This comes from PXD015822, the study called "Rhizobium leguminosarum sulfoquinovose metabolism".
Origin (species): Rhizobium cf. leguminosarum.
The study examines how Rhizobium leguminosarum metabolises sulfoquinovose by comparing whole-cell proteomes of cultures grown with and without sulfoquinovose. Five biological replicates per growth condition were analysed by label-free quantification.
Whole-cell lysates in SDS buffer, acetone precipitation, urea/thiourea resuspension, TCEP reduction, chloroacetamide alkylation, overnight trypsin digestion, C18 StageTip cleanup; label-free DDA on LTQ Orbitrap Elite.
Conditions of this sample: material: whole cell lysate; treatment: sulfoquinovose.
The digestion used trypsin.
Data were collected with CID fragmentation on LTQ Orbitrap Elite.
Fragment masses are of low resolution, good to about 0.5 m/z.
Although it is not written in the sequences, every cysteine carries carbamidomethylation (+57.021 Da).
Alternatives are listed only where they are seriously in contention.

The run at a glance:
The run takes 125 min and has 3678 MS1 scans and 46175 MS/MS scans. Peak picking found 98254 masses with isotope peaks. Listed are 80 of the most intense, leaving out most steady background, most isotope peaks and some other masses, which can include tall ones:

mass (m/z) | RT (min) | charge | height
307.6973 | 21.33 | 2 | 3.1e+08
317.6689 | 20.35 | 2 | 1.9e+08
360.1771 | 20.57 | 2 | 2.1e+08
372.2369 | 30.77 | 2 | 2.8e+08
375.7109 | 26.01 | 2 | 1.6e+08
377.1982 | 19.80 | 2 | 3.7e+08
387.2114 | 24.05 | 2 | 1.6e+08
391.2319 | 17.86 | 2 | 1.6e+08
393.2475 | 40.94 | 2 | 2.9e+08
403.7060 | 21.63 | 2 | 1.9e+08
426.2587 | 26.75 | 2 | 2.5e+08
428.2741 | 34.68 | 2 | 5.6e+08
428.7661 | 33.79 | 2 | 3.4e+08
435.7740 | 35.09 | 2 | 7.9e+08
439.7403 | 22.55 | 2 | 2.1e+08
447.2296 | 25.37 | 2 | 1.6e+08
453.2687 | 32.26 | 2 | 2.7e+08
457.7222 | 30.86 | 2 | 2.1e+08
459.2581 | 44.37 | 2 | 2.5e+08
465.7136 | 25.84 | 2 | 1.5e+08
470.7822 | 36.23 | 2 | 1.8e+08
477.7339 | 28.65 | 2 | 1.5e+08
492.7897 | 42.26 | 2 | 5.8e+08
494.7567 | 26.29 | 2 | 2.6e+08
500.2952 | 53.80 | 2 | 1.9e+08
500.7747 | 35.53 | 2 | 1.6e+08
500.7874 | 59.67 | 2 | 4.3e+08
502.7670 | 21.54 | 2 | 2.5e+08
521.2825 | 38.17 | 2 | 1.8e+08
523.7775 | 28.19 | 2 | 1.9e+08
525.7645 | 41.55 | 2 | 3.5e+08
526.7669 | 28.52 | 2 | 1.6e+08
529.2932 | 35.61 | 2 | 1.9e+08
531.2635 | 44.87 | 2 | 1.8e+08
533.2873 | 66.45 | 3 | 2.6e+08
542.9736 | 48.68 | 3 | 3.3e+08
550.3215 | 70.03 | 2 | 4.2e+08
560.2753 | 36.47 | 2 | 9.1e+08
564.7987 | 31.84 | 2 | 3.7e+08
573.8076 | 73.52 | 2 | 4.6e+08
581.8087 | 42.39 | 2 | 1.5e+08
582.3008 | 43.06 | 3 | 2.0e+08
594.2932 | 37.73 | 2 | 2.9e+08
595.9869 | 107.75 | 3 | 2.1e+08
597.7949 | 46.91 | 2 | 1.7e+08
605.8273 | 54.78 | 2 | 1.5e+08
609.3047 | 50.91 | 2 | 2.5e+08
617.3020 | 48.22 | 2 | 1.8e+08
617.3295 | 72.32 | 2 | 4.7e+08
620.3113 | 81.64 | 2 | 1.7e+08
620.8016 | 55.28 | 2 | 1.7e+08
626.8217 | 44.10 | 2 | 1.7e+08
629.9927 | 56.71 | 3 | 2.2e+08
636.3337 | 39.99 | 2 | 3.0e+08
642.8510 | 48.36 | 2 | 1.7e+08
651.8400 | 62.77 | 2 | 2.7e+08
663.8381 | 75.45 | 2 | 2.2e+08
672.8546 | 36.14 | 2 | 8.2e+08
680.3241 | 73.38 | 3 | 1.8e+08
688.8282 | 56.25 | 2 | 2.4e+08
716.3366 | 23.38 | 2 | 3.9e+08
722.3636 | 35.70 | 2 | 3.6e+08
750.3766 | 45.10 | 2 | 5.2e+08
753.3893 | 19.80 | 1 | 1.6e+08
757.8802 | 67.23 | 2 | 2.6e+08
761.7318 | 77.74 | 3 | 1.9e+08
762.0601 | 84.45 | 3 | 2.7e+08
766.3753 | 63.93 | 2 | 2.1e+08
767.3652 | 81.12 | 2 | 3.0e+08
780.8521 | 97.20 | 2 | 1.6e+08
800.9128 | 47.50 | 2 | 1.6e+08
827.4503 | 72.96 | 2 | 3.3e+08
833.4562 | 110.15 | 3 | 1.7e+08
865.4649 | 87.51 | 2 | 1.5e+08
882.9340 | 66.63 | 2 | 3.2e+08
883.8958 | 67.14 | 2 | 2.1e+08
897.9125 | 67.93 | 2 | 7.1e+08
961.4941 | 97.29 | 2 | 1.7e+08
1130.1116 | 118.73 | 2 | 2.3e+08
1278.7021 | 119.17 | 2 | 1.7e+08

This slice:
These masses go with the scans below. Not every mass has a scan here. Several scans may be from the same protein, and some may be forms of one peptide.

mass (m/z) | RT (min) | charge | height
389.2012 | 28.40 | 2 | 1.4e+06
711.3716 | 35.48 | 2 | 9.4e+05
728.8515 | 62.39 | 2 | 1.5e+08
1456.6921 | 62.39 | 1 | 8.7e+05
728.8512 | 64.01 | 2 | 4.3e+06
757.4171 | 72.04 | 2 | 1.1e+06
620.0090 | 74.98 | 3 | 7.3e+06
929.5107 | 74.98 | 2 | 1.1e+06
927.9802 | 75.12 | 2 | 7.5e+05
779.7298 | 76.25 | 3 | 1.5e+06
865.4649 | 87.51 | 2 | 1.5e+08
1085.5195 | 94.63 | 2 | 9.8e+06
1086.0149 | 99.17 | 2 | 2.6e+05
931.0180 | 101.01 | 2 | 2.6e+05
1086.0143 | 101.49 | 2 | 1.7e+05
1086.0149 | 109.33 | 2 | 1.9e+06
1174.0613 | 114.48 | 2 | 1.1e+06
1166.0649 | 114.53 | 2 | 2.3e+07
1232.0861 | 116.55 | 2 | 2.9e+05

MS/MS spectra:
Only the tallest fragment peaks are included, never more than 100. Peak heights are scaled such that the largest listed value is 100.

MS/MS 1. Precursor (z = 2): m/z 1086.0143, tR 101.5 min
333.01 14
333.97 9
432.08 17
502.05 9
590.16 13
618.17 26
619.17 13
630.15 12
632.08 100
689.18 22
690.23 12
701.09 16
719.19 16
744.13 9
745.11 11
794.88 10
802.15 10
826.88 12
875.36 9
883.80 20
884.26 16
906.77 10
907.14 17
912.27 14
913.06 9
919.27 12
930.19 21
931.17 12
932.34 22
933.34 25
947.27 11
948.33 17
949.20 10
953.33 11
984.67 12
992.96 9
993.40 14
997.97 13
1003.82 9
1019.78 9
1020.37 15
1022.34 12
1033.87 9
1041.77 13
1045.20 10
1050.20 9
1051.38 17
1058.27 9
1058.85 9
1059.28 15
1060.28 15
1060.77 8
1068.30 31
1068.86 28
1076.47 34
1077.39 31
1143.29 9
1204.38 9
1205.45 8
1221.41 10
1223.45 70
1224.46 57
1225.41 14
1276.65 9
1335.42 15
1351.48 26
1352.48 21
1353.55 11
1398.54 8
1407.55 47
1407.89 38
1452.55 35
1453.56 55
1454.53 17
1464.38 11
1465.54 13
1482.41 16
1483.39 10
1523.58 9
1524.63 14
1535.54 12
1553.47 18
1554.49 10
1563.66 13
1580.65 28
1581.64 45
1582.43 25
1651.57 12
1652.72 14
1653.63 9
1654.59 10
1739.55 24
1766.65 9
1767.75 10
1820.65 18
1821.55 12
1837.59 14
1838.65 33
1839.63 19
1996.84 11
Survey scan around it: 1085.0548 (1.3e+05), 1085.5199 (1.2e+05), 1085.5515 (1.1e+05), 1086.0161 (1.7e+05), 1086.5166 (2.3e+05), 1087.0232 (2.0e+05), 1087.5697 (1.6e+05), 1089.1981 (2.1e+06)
Best hit: ADFANAGATQ[Deamidated]FGSGWAWVSVK, probability 50%; else ADFAN[Deamidated]AGATQFGSGWAWVSVK, probability 5%
Same sequence; the site is what is uncertain.
Protein: Superoxide dismutase (A4A59_005185, A0ACD5F7V9, Rhizobium leguminosarum), if the peptide is right
Explained peaks under the best match: 333.01 = y3, 333.97 = b3, 432.08 = y4, 502.05 = b5-NH3, 590.16 = b6, 618.17 = y5, 630.15 = b7-NH3, 689.18 = y6, 690.23 = y6 13C, 701.09 = b8-NH3, 802.15 = b9-NH3, 826.88 = y16^2, 875.36 = y7, 883.80 = y17^2, 919.27 = y18^2, 930.19 = b10-H2O, 931.17 = b10-H2O 13C, 932.34 = y8, 948.33 = b10, 949.20 = b10 13C, 992.96 = y19^2, 1076.47 = y10, 1221.41 = b13-H2O, 1223.45 = y11, 1224.46 = y11 13C, 1352.48 = y12, 1353.55 = y12 13C, 1453.56 = y13, 1454.53 = y13 13C, 1464.38 = b15-H2O, 1465.54 = b15-NH3, 1482.41 = b15, 1483.39 = b15 13C, 1524.63 = y14, 1535.54 = b16-H2O, 1553.47 = b16, 1554.49 = b16 13C, 1581.64 = y15, 1652.72 = y16, 1653.63 = y16 13C, 1739.55 = b17, 1766.65 = y17, 1767.75 = y17 13C, 1820.65 = b18-H2O, 1821.55 = b18-H2O 13C, 1837.59 = y18, 1838.65 = b18, 1839.63 = b18 13C

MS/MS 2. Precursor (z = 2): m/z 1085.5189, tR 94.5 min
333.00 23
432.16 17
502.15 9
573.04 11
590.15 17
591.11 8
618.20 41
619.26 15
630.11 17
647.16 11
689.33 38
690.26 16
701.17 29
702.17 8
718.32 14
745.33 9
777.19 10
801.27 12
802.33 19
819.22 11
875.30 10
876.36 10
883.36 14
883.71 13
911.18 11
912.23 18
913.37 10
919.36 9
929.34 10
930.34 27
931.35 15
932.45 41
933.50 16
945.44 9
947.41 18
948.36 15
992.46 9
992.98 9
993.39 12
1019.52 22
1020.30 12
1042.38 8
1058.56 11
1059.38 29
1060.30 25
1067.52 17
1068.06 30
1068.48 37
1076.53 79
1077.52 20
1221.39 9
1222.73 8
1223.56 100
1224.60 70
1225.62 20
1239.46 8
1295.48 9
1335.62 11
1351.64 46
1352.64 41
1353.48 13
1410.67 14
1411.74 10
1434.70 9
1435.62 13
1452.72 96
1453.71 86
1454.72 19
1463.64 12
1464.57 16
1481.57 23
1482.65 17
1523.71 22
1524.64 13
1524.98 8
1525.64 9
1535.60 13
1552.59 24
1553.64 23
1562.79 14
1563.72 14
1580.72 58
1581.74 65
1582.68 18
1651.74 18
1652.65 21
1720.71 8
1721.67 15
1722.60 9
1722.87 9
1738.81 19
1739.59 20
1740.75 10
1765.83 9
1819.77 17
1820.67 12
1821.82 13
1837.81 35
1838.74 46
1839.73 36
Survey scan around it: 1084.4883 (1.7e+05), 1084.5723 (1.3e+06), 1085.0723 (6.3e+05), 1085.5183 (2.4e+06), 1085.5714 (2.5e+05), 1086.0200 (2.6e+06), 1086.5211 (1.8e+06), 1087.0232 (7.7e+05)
Best hit: ADFANAGATQFGSGWAWVSVK, probability 99%
Protein: Superoxide dismutase (A4A59_005185, A0ACD5F7V9, Rhizobium leguminosarum)
Explained peaks: 432.16 = y4, 502.15 = b5-NH3, 590.15 = b6, 591.11 = b6 13C, 618.20 = y5, 630.11 = b7-NH3, 647.16 = b7, 689.33 = y6, 701.17 = b8-NH3, 702.17 = b8-NH3 13C, 718.32 = b8, 801.27 = b9-H2O, 802.33 = b9-NH3, 819.22 = b9, 875.30 = y7, 883.36 = y17^2, 919.36 = a10 or y18^2, 929.34 = b10-H2O, 930.34 = b10-NH3, 931.35 = b10-NH3 13C, 932.45 = y8, 933.50 = y8 13C, 947.41 = b10, 992.46 = y19^2, 1019.52 = y9, 1221.39 = b13-NH3, 1223.56 = y11, 1224.60 = y11 13C, 1295.48 = b14, 1351.64 = y12, 1352.64 = y12 13C, 1434.70 = y13-H2O, 1435.62 = y13-NH3, 1452.72 = y13, 1453.71 = y13 13C, 1463.64 = b15-H2O, 1464.57 = b15-NH3, 1481.57 = b15, 1482.65 = b15 13C, 1523.71 = y14, 1524.64 = y14 13C, 1535.60 = b16-NH3, 1552.59 = b16, 1553.64 = b16 13C, 1580.72 = y15, 1581.74 = y15 13C, 1651.74 = y16, 1652.65 = y16 13C, 1720.71 = b17-H2O, 1721.67 = b17-NH3, 1722.60 = b17-NH3 13C, 1738.81 = b17, 1765.83 = y17, 1819.77 = b18-H2O, 1820.67 = b18-H2O 13C, 1837.81 = b18, 1838.74 = b18 13C

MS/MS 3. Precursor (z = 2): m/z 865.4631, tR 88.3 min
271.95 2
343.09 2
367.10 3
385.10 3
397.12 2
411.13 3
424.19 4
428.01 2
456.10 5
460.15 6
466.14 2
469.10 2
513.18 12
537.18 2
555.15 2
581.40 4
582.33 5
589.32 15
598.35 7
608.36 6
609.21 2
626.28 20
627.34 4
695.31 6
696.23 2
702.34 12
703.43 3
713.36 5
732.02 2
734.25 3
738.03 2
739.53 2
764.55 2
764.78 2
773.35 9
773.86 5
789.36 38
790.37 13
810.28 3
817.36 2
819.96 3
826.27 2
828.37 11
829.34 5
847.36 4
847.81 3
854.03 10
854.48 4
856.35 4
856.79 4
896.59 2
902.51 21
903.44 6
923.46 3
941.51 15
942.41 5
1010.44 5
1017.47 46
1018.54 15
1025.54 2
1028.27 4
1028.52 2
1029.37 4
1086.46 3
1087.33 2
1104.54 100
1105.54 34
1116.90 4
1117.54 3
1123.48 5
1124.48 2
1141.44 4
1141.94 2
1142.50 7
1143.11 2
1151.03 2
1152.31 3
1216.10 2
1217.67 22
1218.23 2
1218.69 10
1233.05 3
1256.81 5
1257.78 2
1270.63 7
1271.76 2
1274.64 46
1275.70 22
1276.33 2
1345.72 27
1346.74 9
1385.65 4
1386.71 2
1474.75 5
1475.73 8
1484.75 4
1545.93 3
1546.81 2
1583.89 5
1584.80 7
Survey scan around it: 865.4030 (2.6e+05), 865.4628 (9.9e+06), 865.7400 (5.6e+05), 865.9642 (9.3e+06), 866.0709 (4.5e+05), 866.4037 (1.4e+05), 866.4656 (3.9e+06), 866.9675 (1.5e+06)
Best hit: LAAEAGLSDLSLEDVVK, probability 99%
Protein: Superoxide dismutase (A4A59_005185, A0ACD5F7V9, Rhizobium leguminosarum)
Explained peaks: 367.10 = b4-H2O, 385.10 = b4, 460.15 = y4, 513.18 = b6, 589.32 = y5, 598.35 = a7, 608.36 = b7-H2O, 609.21 = b7-H2O 13C, 626.28 = b7, 627.34 = b7 13C, 695.31 = b8-H2O, 696.23 = b8-H2O 13C, 702.34 = y6, 703.43 = y6 13C, 713.36 = b8, 773.35 = y15^2, 789.36 = y7, 790.37 = y7 13C, 810.28 = b9-H2O, 828.37 = b9, 829.34 = b9 13C, 902.51 = y8, 903.44 = y8 13C, 923.46 = b10-H2O, 941.51 = b10, 942.41 = b10 13C, 1010.44 = b11-H2O, 1017.47 = y9, 1018.54 = y9 13C, 1028.52 = b11, 1086.46 = y10-H2O, 1087.33 = y10-H2O 13C, 1104.54 = y10, 1105.54 = y10 13C, 1123.48 = b12-H2O, 1124.48 = b12-H2O 13C, 1217.67 = y11, 1270.63 = b13, 1271.76 = b13 13C, 1274.64 = y12, 1275.70 = y12 13C, 1345.72 = y13, 1346.74 = y13 13C, 1385.65 = b14, 1386.71 = b14 13C, 1474.75 = y14, 1484.75 = b15, 1583.89 = b16

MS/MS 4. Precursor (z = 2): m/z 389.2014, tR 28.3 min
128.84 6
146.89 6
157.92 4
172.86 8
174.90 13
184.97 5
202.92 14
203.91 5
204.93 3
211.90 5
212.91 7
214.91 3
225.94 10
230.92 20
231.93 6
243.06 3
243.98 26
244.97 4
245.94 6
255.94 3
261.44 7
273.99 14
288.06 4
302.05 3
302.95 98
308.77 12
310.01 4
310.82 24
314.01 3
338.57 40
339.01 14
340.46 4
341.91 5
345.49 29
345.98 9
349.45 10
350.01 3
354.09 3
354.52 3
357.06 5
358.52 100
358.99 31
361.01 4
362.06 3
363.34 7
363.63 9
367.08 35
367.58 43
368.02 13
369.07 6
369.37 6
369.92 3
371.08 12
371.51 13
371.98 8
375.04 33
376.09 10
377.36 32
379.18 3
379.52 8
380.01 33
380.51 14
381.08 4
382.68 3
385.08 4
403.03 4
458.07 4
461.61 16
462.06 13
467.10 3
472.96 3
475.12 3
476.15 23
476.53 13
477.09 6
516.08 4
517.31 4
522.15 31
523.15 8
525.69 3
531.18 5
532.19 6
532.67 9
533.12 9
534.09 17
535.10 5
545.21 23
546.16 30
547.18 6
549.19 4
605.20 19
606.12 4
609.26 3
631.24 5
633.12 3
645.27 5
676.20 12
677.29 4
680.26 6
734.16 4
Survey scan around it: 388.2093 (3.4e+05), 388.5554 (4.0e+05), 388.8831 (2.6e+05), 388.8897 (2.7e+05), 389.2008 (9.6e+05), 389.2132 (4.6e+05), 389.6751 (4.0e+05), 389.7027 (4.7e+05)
Best hit: TATEEVK, probability 45%
Protein: Dihydrolipoamide acetyltransferase component of pyruvate dehydrogenase complex (GR257_38430, A0A7K3VTV8, Rhizobium leguminosarum), if the peptide is right
Explained peaks: 146.89 = y1, 172.86 = b2, 255.94 = b3-H2O, 273.99 = b3, 302.95 = y5^2, 338.57 = y6^2, 375.04 = y3, 376.09 = y3 13C, 380.01 = p-H2O^2, 385.08 = b4-H2O, 403.03 = b4, 532.19 = b5, 605.20 = y5, 606.12 = y5 13C, 631.24 = b6, 676.20 = y6, 677.29 = y6 13C

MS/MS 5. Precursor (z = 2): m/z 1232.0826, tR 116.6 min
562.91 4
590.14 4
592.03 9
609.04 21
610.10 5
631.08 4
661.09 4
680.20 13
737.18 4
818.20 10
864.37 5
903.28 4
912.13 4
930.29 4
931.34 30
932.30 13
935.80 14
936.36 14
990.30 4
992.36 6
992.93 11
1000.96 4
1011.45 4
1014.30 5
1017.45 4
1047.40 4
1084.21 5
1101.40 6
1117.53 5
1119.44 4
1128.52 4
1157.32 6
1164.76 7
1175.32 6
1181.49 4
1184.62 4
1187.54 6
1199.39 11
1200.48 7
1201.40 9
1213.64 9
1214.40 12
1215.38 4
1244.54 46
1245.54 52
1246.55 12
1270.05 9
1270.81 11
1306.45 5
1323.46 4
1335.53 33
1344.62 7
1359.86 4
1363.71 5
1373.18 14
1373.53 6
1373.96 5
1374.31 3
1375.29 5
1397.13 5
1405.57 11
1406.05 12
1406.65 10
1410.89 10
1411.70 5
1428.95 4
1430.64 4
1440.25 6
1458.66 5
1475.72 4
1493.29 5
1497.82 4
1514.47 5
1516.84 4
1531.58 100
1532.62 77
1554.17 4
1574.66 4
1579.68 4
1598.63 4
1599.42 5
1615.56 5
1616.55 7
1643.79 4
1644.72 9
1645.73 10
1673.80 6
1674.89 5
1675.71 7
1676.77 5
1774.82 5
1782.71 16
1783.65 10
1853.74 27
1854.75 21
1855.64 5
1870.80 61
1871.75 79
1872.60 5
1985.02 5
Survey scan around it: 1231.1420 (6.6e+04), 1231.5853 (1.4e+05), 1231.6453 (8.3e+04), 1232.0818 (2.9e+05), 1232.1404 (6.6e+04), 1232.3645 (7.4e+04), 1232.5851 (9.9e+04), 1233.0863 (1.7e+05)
Best hit: MAFELPELPYDYEALAPFMSK via the M+1 peak, probability 50%
Protein: Superoxide dismutase (A4A59_005185, A0ACD5F7V9, Rhizobium leguminosarum), if the peptide is right
Explained peaks: 592.03 = b5, 609.04 = y5, 610.10 = y5 13C, 680.20 = y6, 818.20 = b7, 864.37 = y8, 903.28 = a8, 931.34 = b8, 932.30 = b8 13C, 936.36 = y16^2, 992.93 = y17^2, 1306.45 = b11, 1531.58 = y13, 1532.62 = y13 13C, 1598.63 = b13, 1644.72 = y14, 1645.73 = y14 13C, 1782.71 = b15, 1783.65 = b15 13C, 1853.74 = b16, 1854.75 = b16 13C, 1870.80 = y16, 1871.75 = y16 13C

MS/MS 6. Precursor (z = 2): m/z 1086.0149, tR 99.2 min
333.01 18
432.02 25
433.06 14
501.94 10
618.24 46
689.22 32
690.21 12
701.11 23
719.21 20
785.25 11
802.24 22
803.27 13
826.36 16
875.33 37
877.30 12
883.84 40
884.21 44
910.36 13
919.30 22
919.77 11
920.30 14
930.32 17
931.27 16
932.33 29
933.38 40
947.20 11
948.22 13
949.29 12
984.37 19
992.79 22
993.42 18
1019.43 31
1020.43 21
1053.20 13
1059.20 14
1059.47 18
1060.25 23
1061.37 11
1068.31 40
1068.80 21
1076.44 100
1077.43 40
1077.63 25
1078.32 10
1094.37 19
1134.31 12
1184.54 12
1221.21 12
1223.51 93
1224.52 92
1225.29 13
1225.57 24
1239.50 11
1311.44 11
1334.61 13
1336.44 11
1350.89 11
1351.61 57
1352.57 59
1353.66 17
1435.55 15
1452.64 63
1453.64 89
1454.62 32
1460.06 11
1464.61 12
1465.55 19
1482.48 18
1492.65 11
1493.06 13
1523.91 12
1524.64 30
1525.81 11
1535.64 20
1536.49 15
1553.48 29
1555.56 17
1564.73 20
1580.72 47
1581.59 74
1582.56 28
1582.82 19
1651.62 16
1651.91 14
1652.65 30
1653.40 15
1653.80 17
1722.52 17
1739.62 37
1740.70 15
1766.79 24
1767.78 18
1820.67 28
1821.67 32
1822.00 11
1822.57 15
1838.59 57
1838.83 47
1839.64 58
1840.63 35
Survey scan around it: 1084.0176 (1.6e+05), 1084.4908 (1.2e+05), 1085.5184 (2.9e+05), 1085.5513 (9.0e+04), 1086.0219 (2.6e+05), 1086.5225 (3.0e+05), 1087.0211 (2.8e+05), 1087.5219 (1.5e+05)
Compared with scan 2, this peptide measures about 0.99 Da heavier. Shared peaks include that scan's y7, y8, y9, y11, y12, y13, y15 and y16.
Best hit: ADFAN[Deamidated]AGATQFGSGWAWVSVK, probability 98%
Protein: Superoxide dismutase (A4A59_005185, A0ACD5F7V9, Rhizobium leguminosarum)
Explained peaks: 333.01 = y3, 618.24 = y5, 689.22 = y6, 690.21 = y6 13C, 701.11 = b8-H2O, 719.21 = b8, 802.24 = b9-H2O, 826.36 = y16^2, 875.33 = y7, 884.21 = y17^2, 919.30 = y18^2, 930.32 = b10-H2O, 932.33 = y8, 948.22 = b10, 1019.43 = y9, 1020.43 = y9 13C, 1059.47 = y10-NH3, 1076.44 = y10, 1134.31 = b12-H2O, 1223.51 = y11, 1239.50 = b13, 1351.61 = y12, 1352.57 = y12 13C, 1452.64 = y13, 1464.61 = b15-H2O, 1465.55 = b15-NH3, 1482.48 = b15, 1535.64 = b16-H2O, 1553.48 = b16, 1580.72 = y15, 1651.62 = y16, 1739.62 = b17, 1740.70 = b17 13C, 1766.79 = y17, 1767.78 = y17 13C, 1820.67 = b18-H2O, 1821.67 = b18-H2O 13C, 1838.59 = b18

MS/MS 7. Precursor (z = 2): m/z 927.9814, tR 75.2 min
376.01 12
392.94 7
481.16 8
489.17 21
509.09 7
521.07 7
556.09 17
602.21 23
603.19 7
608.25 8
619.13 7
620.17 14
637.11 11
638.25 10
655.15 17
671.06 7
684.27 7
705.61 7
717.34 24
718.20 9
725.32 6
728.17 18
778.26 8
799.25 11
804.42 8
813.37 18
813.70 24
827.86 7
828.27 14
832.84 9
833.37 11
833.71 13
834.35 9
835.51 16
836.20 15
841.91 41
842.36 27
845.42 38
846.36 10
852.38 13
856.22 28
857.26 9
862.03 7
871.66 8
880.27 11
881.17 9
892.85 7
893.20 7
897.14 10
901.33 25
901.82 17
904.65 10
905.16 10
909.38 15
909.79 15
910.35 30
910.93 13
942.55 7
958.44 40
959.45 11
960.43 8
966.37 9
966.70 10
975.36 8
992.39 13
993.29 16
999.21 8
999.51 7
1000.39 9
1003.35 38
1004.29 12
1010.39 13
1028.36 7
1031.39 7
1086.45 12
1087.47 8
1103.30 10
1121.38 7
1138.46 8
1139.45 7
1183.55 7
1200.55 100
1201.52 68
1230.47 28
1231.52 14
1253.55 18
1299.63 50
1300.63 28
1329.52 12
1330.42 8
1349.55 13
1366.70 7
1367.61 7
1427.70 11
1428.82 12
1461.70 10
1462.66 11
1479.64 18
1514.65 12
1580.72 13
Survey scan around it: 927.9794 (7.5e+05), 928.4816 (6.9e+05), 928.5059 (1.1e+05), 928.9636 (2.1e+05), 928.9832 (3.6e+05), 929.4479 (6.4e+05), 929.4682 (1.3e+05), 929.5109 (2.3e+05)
Best hit: GDGPTQVNQIQDLLTQK, probability 99%
Protein: Sugar ABC transporter substrate-binding protein (BA011_09000, A0A1B1C815, Rhizobium leguminosarum)
Explained peaks: 376.01 = y3, 489.17 = y4, 556.09 = b6, 602.21 = y5, 603.19 = y5 13C, 637.11 = b7-H2O, 655.15 = b7, 717.34 = y6, 718.20 = y6 13C, 804.42 = y14-H2O^2, 813.37 = y14^2, 841.91 = y15^2, 845.42 = y7, 846.36 = y7 13C, 880.27 = b9-NH3, 958.44 = y8, 959.45 = y8 13C, 992.39 = b10-H2O, 993.29 = b10-NH3, 1010.39 = b10, 1086.45 = y9, 1087.47 = y9 13C, 1121.38 = b11-NH3, 1138.46 = b11, 1139.45 = b11 13C, 1183.55 = y10-NH3, 1200.55 = y10, 1201.52 = y10 13C, 1253.55 = b12, 1299.63 = y11, 1300.63 = y11 13C, 1349.55 = b13-NH3, 1366.70 = b13, 1367.61 = b13 13C, 1427.70 = y12, 1428.82 = y12 13C, 1461.70 = b14-H2O, 1462.66 = b14-NH3, 1479.64 = b14, 1580.72 = b15

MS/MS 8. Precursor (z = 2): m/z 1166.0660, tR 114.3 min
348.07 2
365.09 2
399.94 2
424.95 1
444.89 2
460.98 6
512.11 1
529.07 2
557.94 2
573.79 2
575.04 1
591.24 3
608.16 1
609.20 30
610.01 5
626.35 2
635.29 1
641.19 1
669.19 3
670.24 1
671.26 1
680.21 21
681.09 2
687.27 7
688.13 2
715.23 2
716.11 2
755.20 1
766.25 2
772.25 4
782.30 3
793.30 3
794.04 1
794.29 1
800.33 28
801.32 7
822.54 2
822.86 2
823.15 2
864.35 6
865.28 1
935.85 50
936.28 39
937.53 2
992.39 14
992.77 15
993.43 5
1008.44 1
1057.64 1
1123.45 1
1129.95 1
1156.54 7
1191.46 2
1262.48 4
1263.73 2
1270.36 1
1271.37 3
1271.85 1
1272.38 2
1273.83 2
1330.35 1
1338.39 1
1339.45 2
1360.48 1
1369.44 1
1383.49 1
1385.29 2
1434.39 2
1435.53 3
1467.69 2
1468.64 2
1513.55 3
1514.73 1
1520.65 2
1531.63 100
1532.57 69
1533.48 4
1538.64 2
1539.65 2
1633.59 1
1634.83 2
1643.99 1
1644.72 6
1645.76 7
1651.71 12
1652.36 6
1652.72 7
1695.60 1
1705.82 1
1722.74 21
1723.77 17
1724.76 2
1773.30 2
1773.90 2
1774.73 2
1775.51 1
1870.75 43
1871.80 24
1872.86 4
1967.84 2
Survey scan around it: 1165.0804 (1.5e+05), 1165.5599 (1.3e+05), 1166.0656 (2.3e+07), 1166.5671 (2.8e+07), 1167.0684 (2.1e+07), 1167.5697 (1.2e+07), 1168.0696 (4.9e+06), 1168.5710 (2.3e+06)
Best hit: AFELPELPYDYEALAPFMSK, probability 99%
Protein: Superoxide dismutase (A4A59_005185, A0ACD5F7V9, Rhizobium leguminosarum)
Explained peaks: 365.09 = y3, 591.24 = y5-H2O, 609.20 = y5, 610.01 = y5 13C, 669.19 = b6-H2O, 670.24 = b6-H2O 13C, 680.21 = y6, 681.09 = y6 13C, 687.27 = b6, 688.13 = b6 13C, 772.25 = a7, 782.30 = b7-H2O, 793.30 = y7, 800.33 = b7, 801.32 = b7 13C, 822.86 = y14^2, 864.35 = y8, 865.28 = y8 13C, 935.85 = y16^2, 992.77 = y17^2, 993.43 = y9, 1156.54 = y10, 1271.37 = y11, 1467.69 = b12, 1468.64 = b12 13C, 1513.55 = y13-H2O, 1514.73 = y13-H2O 13C, 1531.63 = y13, 1532.57 = y13 13C, 1538.64 = b13, 1539.65 = b13 13C, 1644.72 = y14, 1645.76 = y14 13C, 1651.71 = b14, 1722.74 = b15, 1723.77 = b15 13C, 1870.75 = y16, 1871.80 = y16 13C

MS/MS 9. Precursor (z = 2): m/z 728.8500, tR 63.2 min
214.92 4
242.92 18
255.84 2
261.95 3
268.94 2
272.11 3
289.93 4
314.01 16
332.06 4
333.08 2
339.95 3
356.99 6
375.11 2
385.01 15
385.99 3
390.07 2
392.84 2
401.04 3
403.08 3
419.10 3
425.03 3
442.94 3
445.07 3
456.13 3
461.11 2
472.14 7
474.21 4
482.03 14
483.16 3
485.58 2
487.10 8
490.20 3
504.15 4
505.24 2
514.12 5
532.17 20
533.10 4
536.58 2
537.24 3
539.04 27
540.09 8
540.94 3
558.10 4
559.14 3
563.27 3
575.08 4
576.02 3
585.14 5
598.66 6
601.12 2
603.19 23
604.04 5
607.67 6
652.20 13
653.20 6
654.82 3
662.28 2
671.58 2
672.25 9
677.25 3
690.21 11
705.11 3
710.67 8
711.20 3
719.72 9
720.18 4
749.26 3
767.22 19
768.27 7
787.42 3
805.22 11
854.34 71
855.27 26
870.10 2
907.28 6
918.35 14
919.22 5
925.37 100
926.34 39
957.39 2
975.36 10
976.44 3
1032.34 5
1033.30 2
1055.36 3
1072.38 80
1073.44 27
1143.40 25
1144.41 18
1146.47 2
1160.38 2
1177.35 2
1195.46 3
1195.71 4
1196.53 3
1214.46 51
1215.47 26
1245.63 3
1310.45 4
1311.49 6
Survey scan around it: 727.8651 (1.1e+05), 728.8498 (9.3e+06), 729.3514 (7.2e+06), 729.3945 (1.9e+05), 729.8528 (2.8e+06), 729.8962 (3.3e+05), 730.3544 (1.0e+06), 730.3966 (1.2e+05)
Best hit: LEAAFASDLGGYDK, probability 99%
Protein: Superoxide dismutase (A4A59_005185, A0ACD5F7V9, Rhizobium leguminosarum)
Explained peaks: 214.92 = a2, 242.92 = b2, 261.95 = y2, 314.01 = b3, 356.99 = a4, 385.01 = b4, 385.99 = b4 13C, 425.03 = y3, 482.03 = y4, 483.16 = y4 13C, 504.15 = a5, 514.12 = b5-H2O, 532.17 = b5, 533.10 = b5 13C, 539.04 = y5, 540.09 = y5 13C, 585.14 = b6-H2O, 603.19 = b6, 604.04 = b6 13C, 607.67 = y12^2, 652.20 = y6, 653.20 = y6 13C, 672.25 = b7-H2O or y13^2, 690.21 = b7, 719.72 = p-H2O^2, 749.26 = y7-H2O, 767.22 = y7, 768.27 = y7 13C, 805.22 = b8, 854.34 = y8, 855.27 = y8 13C, 907.28 = y9-H2O, 918.35 = b9, 919.22 = b9 13C, 925.37 = y9, 926.34 = y9 13C, 957.39 = b10-H2O, 975.36 = b10, 976.44 = b10 13C, 1032.34 = b11, 1033.30 = b11 13C, 1055.36 = y10-NH3, 1072.38 = y10, 1073.44 = y10 13C, 1143.40 = y11, 1144.41 = y11 13C, 1177.35 = b12-H2O, 1195.46 = b12, 1214.46 = y12, 1215.47 = y12 13C, 1310.45 = b13

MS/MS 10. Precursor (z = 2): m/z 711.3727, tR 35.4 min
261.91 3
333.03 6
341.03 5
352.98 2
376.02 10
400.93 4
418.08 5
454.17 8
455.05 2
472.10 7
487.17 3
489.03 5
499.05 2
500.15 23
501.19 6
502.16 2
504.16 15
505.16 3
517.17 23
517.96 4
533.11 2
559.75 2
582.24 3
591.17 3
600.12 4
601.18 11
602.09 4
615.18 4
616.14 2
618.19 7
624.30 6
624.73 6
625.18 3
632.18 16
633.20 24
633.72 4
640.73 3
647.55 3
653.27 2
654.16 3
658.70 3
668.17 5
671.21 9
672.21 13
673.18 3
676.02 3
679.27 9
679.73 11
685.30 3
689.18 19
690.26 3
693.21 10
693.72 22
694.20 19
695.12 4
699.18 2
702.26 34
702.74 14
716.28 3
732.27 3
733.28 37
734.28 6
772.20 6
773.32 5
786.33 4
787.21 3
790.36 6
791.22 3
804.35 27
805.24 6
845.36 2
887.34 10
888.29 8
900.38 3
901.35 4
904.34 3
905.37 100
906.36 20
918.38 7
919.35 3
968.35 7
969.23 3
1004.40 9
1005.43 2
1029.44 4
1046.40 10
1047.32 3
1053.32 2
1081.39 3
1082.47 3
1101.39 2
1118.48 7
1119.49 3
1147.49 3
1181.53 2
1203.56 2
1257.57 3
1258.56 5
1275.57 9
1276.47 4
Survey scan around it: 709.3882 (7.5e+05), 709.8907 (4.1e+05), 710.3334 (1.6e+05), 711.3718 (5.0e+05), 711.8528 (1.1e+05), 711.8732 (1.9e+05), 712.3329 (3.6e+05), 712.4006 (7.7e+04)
Best hit: GVFNVTATQQTQK, probability 99%
Protein: Sugar ABC transporter substrate-binding protein (BA011_09000, A0A1B1C815, Rhizobium leguminosarum)
Explained peaks: 376.02 = y3, 418.08 = b4, 487.17 = y4-NH3, 500.15 = b5-NH3, 501.19 = b5-NH3 13C, 504.16 = y4, 505.16 = y4 13C, 517.17 = b5, 600.12 = b6-H2O, 601.18 = b6-NH3, 602.09 = b6-NH3 13C, 615.18 = y5-NH3, 616.14 = y5-NH3 13C, 618.19 = b6, 632.18 = y5, 633.20 = y11^2, 671.21 = b7-H2O, 672.21 = b7-NH3, 673.18 = b7-NH3 13C, 689.18 = b7, 690.26 = b7 13C, 702.26 = p-H2O^2, 716.28 = y6-NH3, 733.28 = y6, 734.28 = y6 13C, 772.20 = b8-H2O, 786.33 = y7-H2O, 790.36 = b8, 791.22 = b8 13C, 804.35 = y7, 805.24 = y7 13C, 887.34 = y8-H2O, 900.38 = b9-H2O, 901.35 = b9-NH3, 905.37 = y8, 906.36 = y8 13C, 918.38 = b9, 919.35 = b9 13C, 1004.40 = y9, 1005.43 = y9 13C, 1029.44 = b10-NH3, 1046.40 = b10, 1047.32 = b10 13C, 1118.48 = y10, 1147.49 = b11, 1257.57 = b12-H2O, 1258.56 = b12-NH3, 1275.57 = b12, 1276.47 = b12 13C

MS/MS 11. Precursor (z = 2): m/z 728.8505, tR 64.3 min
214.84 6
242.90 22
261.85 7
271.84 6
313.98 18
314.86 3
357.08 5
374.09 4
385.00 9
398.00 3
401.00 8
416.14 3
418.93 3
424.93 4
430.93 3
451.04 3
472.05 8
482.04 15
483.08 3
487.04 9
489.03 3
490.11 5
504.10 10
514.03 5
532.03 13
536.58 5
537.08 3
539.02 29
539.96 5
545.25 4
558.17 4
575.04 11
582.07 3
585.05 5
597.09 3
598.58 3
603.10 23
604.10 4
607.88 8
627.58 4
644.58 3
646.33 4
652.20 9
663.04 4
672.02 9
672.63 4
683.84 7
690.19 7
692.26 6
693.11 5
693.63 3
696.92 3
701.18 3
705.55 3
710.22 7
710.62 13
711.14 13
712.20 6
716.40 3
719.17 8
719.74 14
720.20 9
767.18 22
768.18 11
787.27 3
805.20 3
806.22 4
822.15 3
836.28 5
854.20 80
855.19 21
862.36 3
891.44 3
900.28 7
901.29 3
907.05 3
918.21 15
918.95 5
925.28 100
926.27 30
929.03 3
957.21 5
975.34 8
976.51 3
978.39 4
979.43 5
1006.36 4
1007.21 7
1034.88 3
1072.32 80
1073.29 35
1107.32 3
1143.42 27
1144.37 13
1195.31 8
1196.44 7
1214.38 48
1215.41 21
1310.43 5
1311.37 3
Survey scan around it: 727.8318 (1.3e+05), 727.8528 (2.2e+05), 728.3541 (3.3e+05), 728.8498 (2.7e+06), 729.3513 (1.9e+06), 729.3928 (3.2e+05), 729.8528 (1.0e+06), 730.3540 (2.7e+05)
The same precursor as scan 9. The peaks in common include that scan's y5, y6, y7, y8, y9, y10, y11 and y12.
Best hit: LEAAFASDLGGYDK, probability 99%
Protein: Superoxide dismutase (A4A59_005185, A0ACD5F7V9, Rhizobium leguminosarum)
Explained peaks: 242.90 = b2, 313.98 = b3, 357.08 = a4, 385.00 = b4, 424.93 = y3, 482.04 = y4, 483.08 = y4 13C, 504.10 = a5, 514.03 = b5-H2O, 532.03 = b5, 536.58 = y10^2, 539.02 = y5, 539.96 = y5 13C, 575.04 = a6, 585.05 = b6-H2O, 603.10 = b6, 604.10 = b6 13C, 652.20 = y6, 672.02 = y13^2 or b7-H2O, 690.19 = b7, 719.74 = p-H2O^2, 767.18 = y7, 768.18 = y7 13C, 787.27 = b8-H2O, 805.20 = b8, 836.28 = y8-H2O, 854.20 = y8, 855.19 = y8 13C, 900.28 = b9-H2O, 901.29 = b9-H2O 13C, 918.21 = b9, 925.28 = y9, 926.27 = y9 13C, 957.21 = b10-H2O, 975.34 = b10, 976.51 = b10 13C, 1072.32 = y10, 1073.29 = y10 13C, 1143.42 = y11, 1144.37 = y11 13C, 1195.31 = b12, 1214.38 = y12, 1215.41 = y12 13C, 1310.43 = b13, 1311.37 = b13 13C

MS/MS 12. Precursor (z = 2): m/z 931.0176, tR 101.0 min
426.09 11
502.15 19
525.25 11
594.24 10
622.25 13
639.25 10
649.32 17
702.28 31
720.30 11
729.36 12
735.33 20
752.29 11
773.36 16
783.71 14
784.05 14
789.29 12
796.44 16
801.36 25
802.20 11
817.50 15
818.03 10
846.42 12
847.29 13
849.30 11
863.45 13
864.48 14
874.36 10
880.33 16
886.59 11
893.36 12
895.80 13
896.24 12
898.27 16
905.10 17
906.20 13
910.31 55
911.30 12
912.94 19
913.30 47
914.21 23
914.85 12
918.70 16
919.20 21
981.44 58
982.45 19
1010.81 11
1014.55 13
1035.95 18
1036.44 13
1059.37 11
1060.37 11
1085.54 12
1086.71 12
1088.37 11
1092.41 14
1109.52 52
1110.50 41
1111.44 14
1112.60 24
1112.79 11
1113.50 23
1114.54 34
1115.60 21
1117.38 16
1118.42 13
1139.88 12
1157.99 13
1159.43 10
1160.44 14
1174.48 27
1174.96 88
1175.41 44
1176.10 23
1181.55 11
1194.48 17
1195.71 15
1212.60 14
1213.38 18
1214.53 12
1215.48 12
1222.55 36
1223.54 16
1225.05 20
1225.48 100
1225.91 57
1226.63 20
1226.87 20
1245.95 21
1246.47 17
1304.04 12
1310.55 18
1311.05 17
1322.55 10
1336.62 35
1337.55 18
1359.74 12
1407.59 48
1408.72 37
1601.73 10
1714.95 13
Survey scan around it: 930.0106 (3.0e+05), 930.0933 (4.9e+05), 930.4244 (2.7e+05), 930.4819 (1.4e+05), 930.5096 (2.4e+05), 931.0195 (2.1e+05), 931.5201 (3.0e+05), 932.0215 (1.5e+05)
Best hit: LGLAVANLQANFFNQIK, probability 99%
Protein: Sugar ABC transporter substrate-binding protein (BA011_09000, A0A1B1C815, Rhizobium leguminosarum)
Explained peaks: 502.15 = y4, 525.25 = b6, 622.25 = b7-NH3, 639.25 = b7, 649.32 = y5, 735.33 = b8-NH3, 752.29 = b8, 796.44 = y6, 863.45 = b9-NH3, 874.36 = y16^2, 893.36 = y7-NH3, 910.31 = y7, 911.30 = y7 13C, 981.44 = y8, 982.45 = y8 13C, 1109.52 = y9, 1110.50 = y9 13C, 1212.60 = b12, 1222.55 = y10, 1223.54 = y10 13C, 1336.62 = y11, 1337.55 = y11 13C, 1359.74 = b13, 1407.59 = y12, 1408.72 = y12 13C, 1601.73 = b15, 1714.95 = b16

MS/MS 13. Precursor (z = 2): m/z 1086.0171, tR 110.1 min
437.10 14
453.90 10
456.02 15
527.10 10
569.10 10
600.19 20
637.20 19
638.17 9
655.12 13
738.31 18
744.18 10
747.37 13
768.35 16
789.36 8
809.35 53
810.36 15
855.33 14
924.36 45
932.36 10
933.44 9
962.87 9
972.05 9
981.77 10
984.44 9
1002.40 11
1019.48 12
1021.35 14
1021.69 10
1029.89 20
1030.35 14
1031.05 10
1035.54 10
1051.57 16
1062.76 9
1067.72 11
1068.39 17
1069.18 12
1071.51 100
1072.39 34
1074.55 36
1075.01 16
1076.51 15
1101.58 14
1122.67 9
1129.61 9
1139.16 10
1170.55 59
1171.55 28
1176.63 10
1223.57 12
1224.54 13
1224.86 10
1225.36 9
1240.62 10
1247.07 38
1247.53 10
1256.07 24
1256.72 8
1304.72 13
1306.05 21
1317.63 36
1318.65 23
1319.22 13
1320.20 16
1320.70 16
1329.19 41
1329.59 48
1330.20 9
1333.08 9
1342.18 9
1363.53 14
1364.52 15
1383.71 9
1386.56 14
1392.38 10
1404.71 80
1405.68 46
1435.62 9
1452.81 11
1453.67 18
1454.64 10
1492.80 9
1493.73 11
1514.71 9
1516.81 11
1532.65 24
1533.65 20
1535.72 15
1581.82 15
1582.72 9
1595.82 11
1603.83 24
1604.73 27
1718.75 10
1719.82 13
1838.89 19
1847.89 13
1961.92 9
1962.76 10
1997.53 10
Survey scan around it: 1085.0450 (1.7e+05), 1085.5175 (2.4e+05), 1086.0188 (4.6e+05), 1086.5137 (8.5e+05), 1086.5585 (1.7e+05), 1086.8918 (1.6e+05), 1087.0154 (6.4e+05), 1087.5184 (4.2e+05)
Best hit: ADFANAGATQ[Deamidated]FGSGWAWVSVK, probability 40%
Protein: Superoxide dismutase (A4A59_005185, A0ACD5F7V9, Rhizobium leguminosarum), if the peptide is right
Explained peaks: 932.36 = y8, 1019.48 = y9, 1076.51 = y10, 1223.57 = y11, 1453.67 = y13, 1454.64 = y13 13C, 1535.72 = b16-H2O, 1581.82 = y15, 1582.72 = y15 13C, 1838.89 = b18

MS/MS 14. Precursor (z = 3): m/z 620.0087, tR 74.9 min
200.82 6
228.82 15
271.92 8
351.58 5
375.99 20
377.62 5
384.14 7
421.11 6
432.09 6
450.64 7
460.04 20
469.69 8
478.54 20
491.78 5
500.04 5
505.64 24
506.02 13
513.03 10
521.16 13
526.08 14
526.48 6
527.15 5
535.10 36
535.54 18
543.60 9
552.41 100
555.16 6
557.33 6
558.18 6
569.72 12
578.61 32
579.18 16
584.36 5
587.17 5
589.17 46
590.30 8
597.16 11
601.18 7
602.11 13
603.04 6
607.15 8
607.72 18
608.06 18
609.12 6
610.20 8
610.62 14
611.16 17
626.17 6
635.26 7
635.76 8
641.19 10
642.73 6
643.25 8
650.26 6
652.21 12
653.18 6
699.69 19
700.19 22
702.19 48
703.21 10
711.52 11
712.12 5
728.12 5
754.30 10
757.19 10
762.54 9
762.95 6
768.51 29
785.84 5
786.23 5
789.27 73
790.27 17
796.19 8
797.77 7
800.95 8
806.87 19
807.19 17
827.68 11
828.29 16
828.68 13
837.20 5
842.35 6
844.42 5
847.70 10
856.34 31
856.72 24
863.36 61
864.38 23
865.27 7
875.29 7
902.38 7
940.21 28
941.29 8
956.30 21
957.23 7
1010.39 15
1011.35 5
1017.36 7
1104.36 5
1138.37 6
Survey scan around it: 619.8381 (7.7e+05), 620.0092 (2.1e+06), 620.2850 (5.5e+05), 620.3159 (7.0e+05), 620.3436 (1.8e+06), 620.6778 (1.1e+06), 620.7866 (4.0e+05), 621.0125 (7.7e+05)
Compared with scan 3, the neutral mass is about 128.09 Da heavier. Shared peaks include scan 3's y4, y5, y6, y7, y8, y9 and y10. Shifted by that mass: that scan's b4 to 513.03 (b5 here), b6 to 641.19 (b7 here), b7 to 754.30 (b8 here), b9 to 956.30 (b10 here).
Best hit: KLAAEAGLSDLSLEDVVK, probability 99%
Protein: Superoxide dismutase (A4A59_005185, A0ACD5F7V9, Rhizobium leguminosarum)
Explained peaks: 351.58 = y6^2, 377.62 = b8^2, 384.14 = b4, 421.11 = b9^2, 460.04 = y4, 469.69 = b10-H2O^2, 478.54 = b10^2, 513.03 = b5, 526.08 = b11-H2O^2, 535.10 = b11^2, 552.41 = y10^2, 569.72 = b12-H2O^2, 578.61 = b12^2, 589.17 = y5, 590.30 = y5 13C, 635.26 = b13^2, 641.19 = b7, 700.19 = b14^2, 702.19 = y6, 703.21 = y6 13C, 754.30 = b8, 757.19 = b15^2, 789.27 = y7, 790.27 = y7 13C, 806.87 = b16^2, 856.34 = b17^2, 902.38 = y8, 956.30 = b10, 957.23 = b10 13C, 1017.36 = y9, 1104.36 = y10

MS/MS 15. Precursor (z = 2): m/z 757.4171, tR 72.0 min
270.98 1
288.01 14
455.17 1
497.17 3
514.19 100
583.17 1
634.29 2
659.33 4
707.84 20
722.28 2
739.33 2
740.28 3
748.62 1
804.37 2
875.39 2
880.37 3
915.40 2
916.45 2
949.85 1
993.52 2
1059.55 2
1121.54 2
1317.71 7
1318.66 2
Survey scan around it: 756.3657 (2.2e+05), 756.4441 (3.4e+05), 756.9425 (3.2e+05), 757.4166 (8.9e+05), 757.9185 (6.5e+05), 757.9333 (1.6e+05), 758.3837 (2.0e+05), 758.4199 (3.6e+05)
Best hit: VPPVQLMDATLTTK, probability 90%
Protein: Sugar ABC transporter substrate-binding protein (BA011_09000, A0A1B1C815, Rhizobium leguminosarum)
Explained peaks: 497.17 = y9^2, 659.33 = y12^2, 707.84 = y13^2, 993.52 = y9, 1121.54 = y10, 1317.71 = y12, 1318.66 = y12 13C

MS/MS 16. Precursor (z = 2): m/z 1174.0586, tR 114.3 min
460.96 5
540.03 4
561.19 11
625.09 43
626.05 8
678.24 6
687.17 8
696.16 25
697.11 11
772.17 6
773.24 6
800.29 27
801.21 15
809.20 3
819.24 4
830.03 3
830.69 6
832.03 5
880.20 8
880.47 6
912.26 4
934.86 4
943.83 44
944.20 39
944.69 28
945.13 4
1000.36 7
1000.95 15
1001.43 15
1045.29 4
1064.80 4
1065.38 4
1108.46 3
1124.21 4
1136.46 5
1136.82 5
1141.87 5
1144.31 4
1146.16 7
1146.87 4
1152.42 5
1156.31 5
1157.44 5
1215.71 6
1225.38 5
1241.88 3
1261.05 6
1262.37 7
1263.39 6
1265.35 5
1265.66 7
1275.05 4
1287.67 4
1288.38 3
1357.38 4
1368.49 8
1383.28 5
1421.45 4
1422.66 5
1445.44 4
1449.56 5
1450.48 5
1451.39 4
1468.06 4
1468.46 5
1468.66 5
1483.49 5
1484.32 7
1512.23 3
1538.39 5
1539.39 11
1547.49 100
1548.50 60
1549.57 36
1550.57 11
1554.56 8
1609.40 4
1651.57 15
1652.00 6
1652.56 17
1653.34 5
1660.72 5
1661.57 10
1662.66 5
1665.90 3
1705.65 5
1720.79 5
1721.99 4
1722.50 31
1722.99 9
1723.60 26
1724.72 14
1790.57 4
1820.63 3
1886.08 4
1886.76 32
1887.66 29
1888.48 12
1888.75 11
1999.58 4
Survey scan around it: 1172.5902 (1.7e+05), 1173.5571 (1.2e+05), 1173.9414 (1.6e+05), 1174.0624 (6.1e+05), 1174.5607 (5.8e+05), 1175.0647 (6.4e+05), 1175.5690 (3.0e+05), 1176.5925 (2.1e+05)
Against scan 8, this peptide measures about 15.99 Da heavier. Recurring here: that scan's b6, b7, b13, b14 and b15. Moved by the same mass: scan 8's y5 to 625.09, y6 to 696.16, y7 to 809.20, y8 to 880.20, y13 to 1547.49.
Best hit: AFELPELPYDYEALAPFM[Oxidation]SK, probability 99%
Protein: Superoxide dismutase (A4A59_005185, A0ACD5F7V9, Rhizobium leguminosarum)
Explained peaks: 460.96 = b4, 540.03 = b5-H2O, 625.09 = y5, 626.05 = y5 13C, 678.24 = y6-H2O, 687.17 = b6, 696.16 = y6, 697.11 = y6 13C, 772.17 = a7, 800.29 = b7, 801.21 = b7 13C, 809.20 = y7, 830.69 = y14^2, 880.20 = y8, 943.83 = y16^2, 1000.95 = y17^2, 1064.80 = y18^2, 1157.44 = b10-H2O, 1449.56 = b12-H2O, 1450.48 = y12, 1451.39 = y12 13C, 1538.39 = b13, 1547.49 = y13, 1548.50 = y13 13C, 1651.57 = b14, 1660.72 = y14, 1722.50 = b15, 1886.76 = y16, 1887.66 = y16 13C

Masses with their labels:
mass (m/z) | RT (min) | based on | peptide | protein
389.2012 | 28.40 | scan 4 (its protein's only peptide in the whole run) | TATEEVK (only a guess) | Dihydrolipoamide acetyltransferase component of pyruvate dehydrogenase complex (A0A7K3VTV8), if the peptide is right (rests on one peptide)
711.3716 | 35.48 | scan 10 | GVFNVTATQQTQK | Sugar ABC transporter substrate-binding protein (A0A1B1C815)
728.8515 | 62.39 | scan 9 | LEAAFASDLGGYDK | Superoxide dismutase (A0ACD5F7V9)
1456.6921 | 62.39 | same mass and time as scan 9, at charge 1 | LEAAFASDLGGYDK | Superoxide dismutase (A0ACD5F7V9)
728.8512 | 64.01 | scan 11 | LEAAFASDLGGYDK | Superoxide dismutase (A0ACD5F7V9)
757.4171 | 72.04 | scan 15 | VPPVQLMDATLTTK | Sugar ABC transporter substrate-binding protein (A0A1B1C815)
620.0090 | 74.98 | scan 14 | KLAAEAGLSDLSLEDVVK | Superoxide dismutase (A0ACD5F7V9)
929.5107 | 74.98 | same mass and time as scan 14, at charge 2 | KLAAEAGLSDLSLEDVVK | Superoxide dismutase (A0ACD5F7V9)
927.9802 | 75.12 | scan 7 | GDGPTQVNQIQDLLTQK | Sugar ABC transporter substrate-binding protein (A0A1B1C815)
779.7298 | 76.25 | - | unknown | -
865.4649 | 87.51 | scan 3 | LAAEAGLSDLSLEDVVK | Superoxide dismutase (A0ACD5F7V9)
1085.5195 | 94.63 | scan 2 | ADFANAGATQFGSGWAWVSVK | Superoxide dismutase (A0ACD5F7V9)
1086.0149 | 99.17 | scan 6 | ADFAN[Deamidated]AGATQFGSGWAWVSVK | Superoxide dismutase (A0ACD5F7V9)
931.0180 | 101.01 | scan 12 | LGLAVANLQANFFNQIK | Sugar ABC transporter substrate-binding protein (A0A1B1C815)
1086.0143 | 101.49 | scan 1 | ADFANAGATQ[Deamidated]FGSGWAWVSVK (uncertain) | Superoxide dismutase (A0ACD5F7V9), if the peptide is right
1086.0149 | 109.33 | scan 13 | ADFANAGATQ[Deamidated]FGSGWAWVSVK (only a guess) | Superoxide dismutase (A0ACD5F7V9), if the peptide is right
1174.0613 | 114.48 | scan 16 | AFELPELPYDYEALAPFM[Oxidation]SK | Superoxide dismutase (A0ACD5F7V9)
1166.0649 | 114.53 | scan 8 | AFELPELPYDYEALAPFMSK | Superoxide dismutase (A0ACD5F7V9)
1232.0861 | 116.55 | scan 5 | MAFELPELPYDYEALAPFMSK via the M+1 peak (uncertain) | Superoxide dismutase (A0ACD5F7V9), if the peptide is right

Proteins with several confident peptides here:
- Scans 2, 3, 6, 8, 9, 11, 14 and 16: 5 peptides of Superoxide dismutase (A4A59_005185, A0ACD5F7V9, Rhizobium leguminosarum). These scans cover residues 2-21, 41-58, 97-110 and 113-133 of its 200 residues. Scans 1, 5 and 13 may belong here too.
- Scans 7, 10, 12 and 15: 4 peptides of Sugar ABC transporter substrate-binding protein (BA011_09000, A0A1B1C815, Rhizobium leguminosarum). These scans cover residues 29-45, 66-82, 255-267 and 285-298 of its 309 residues.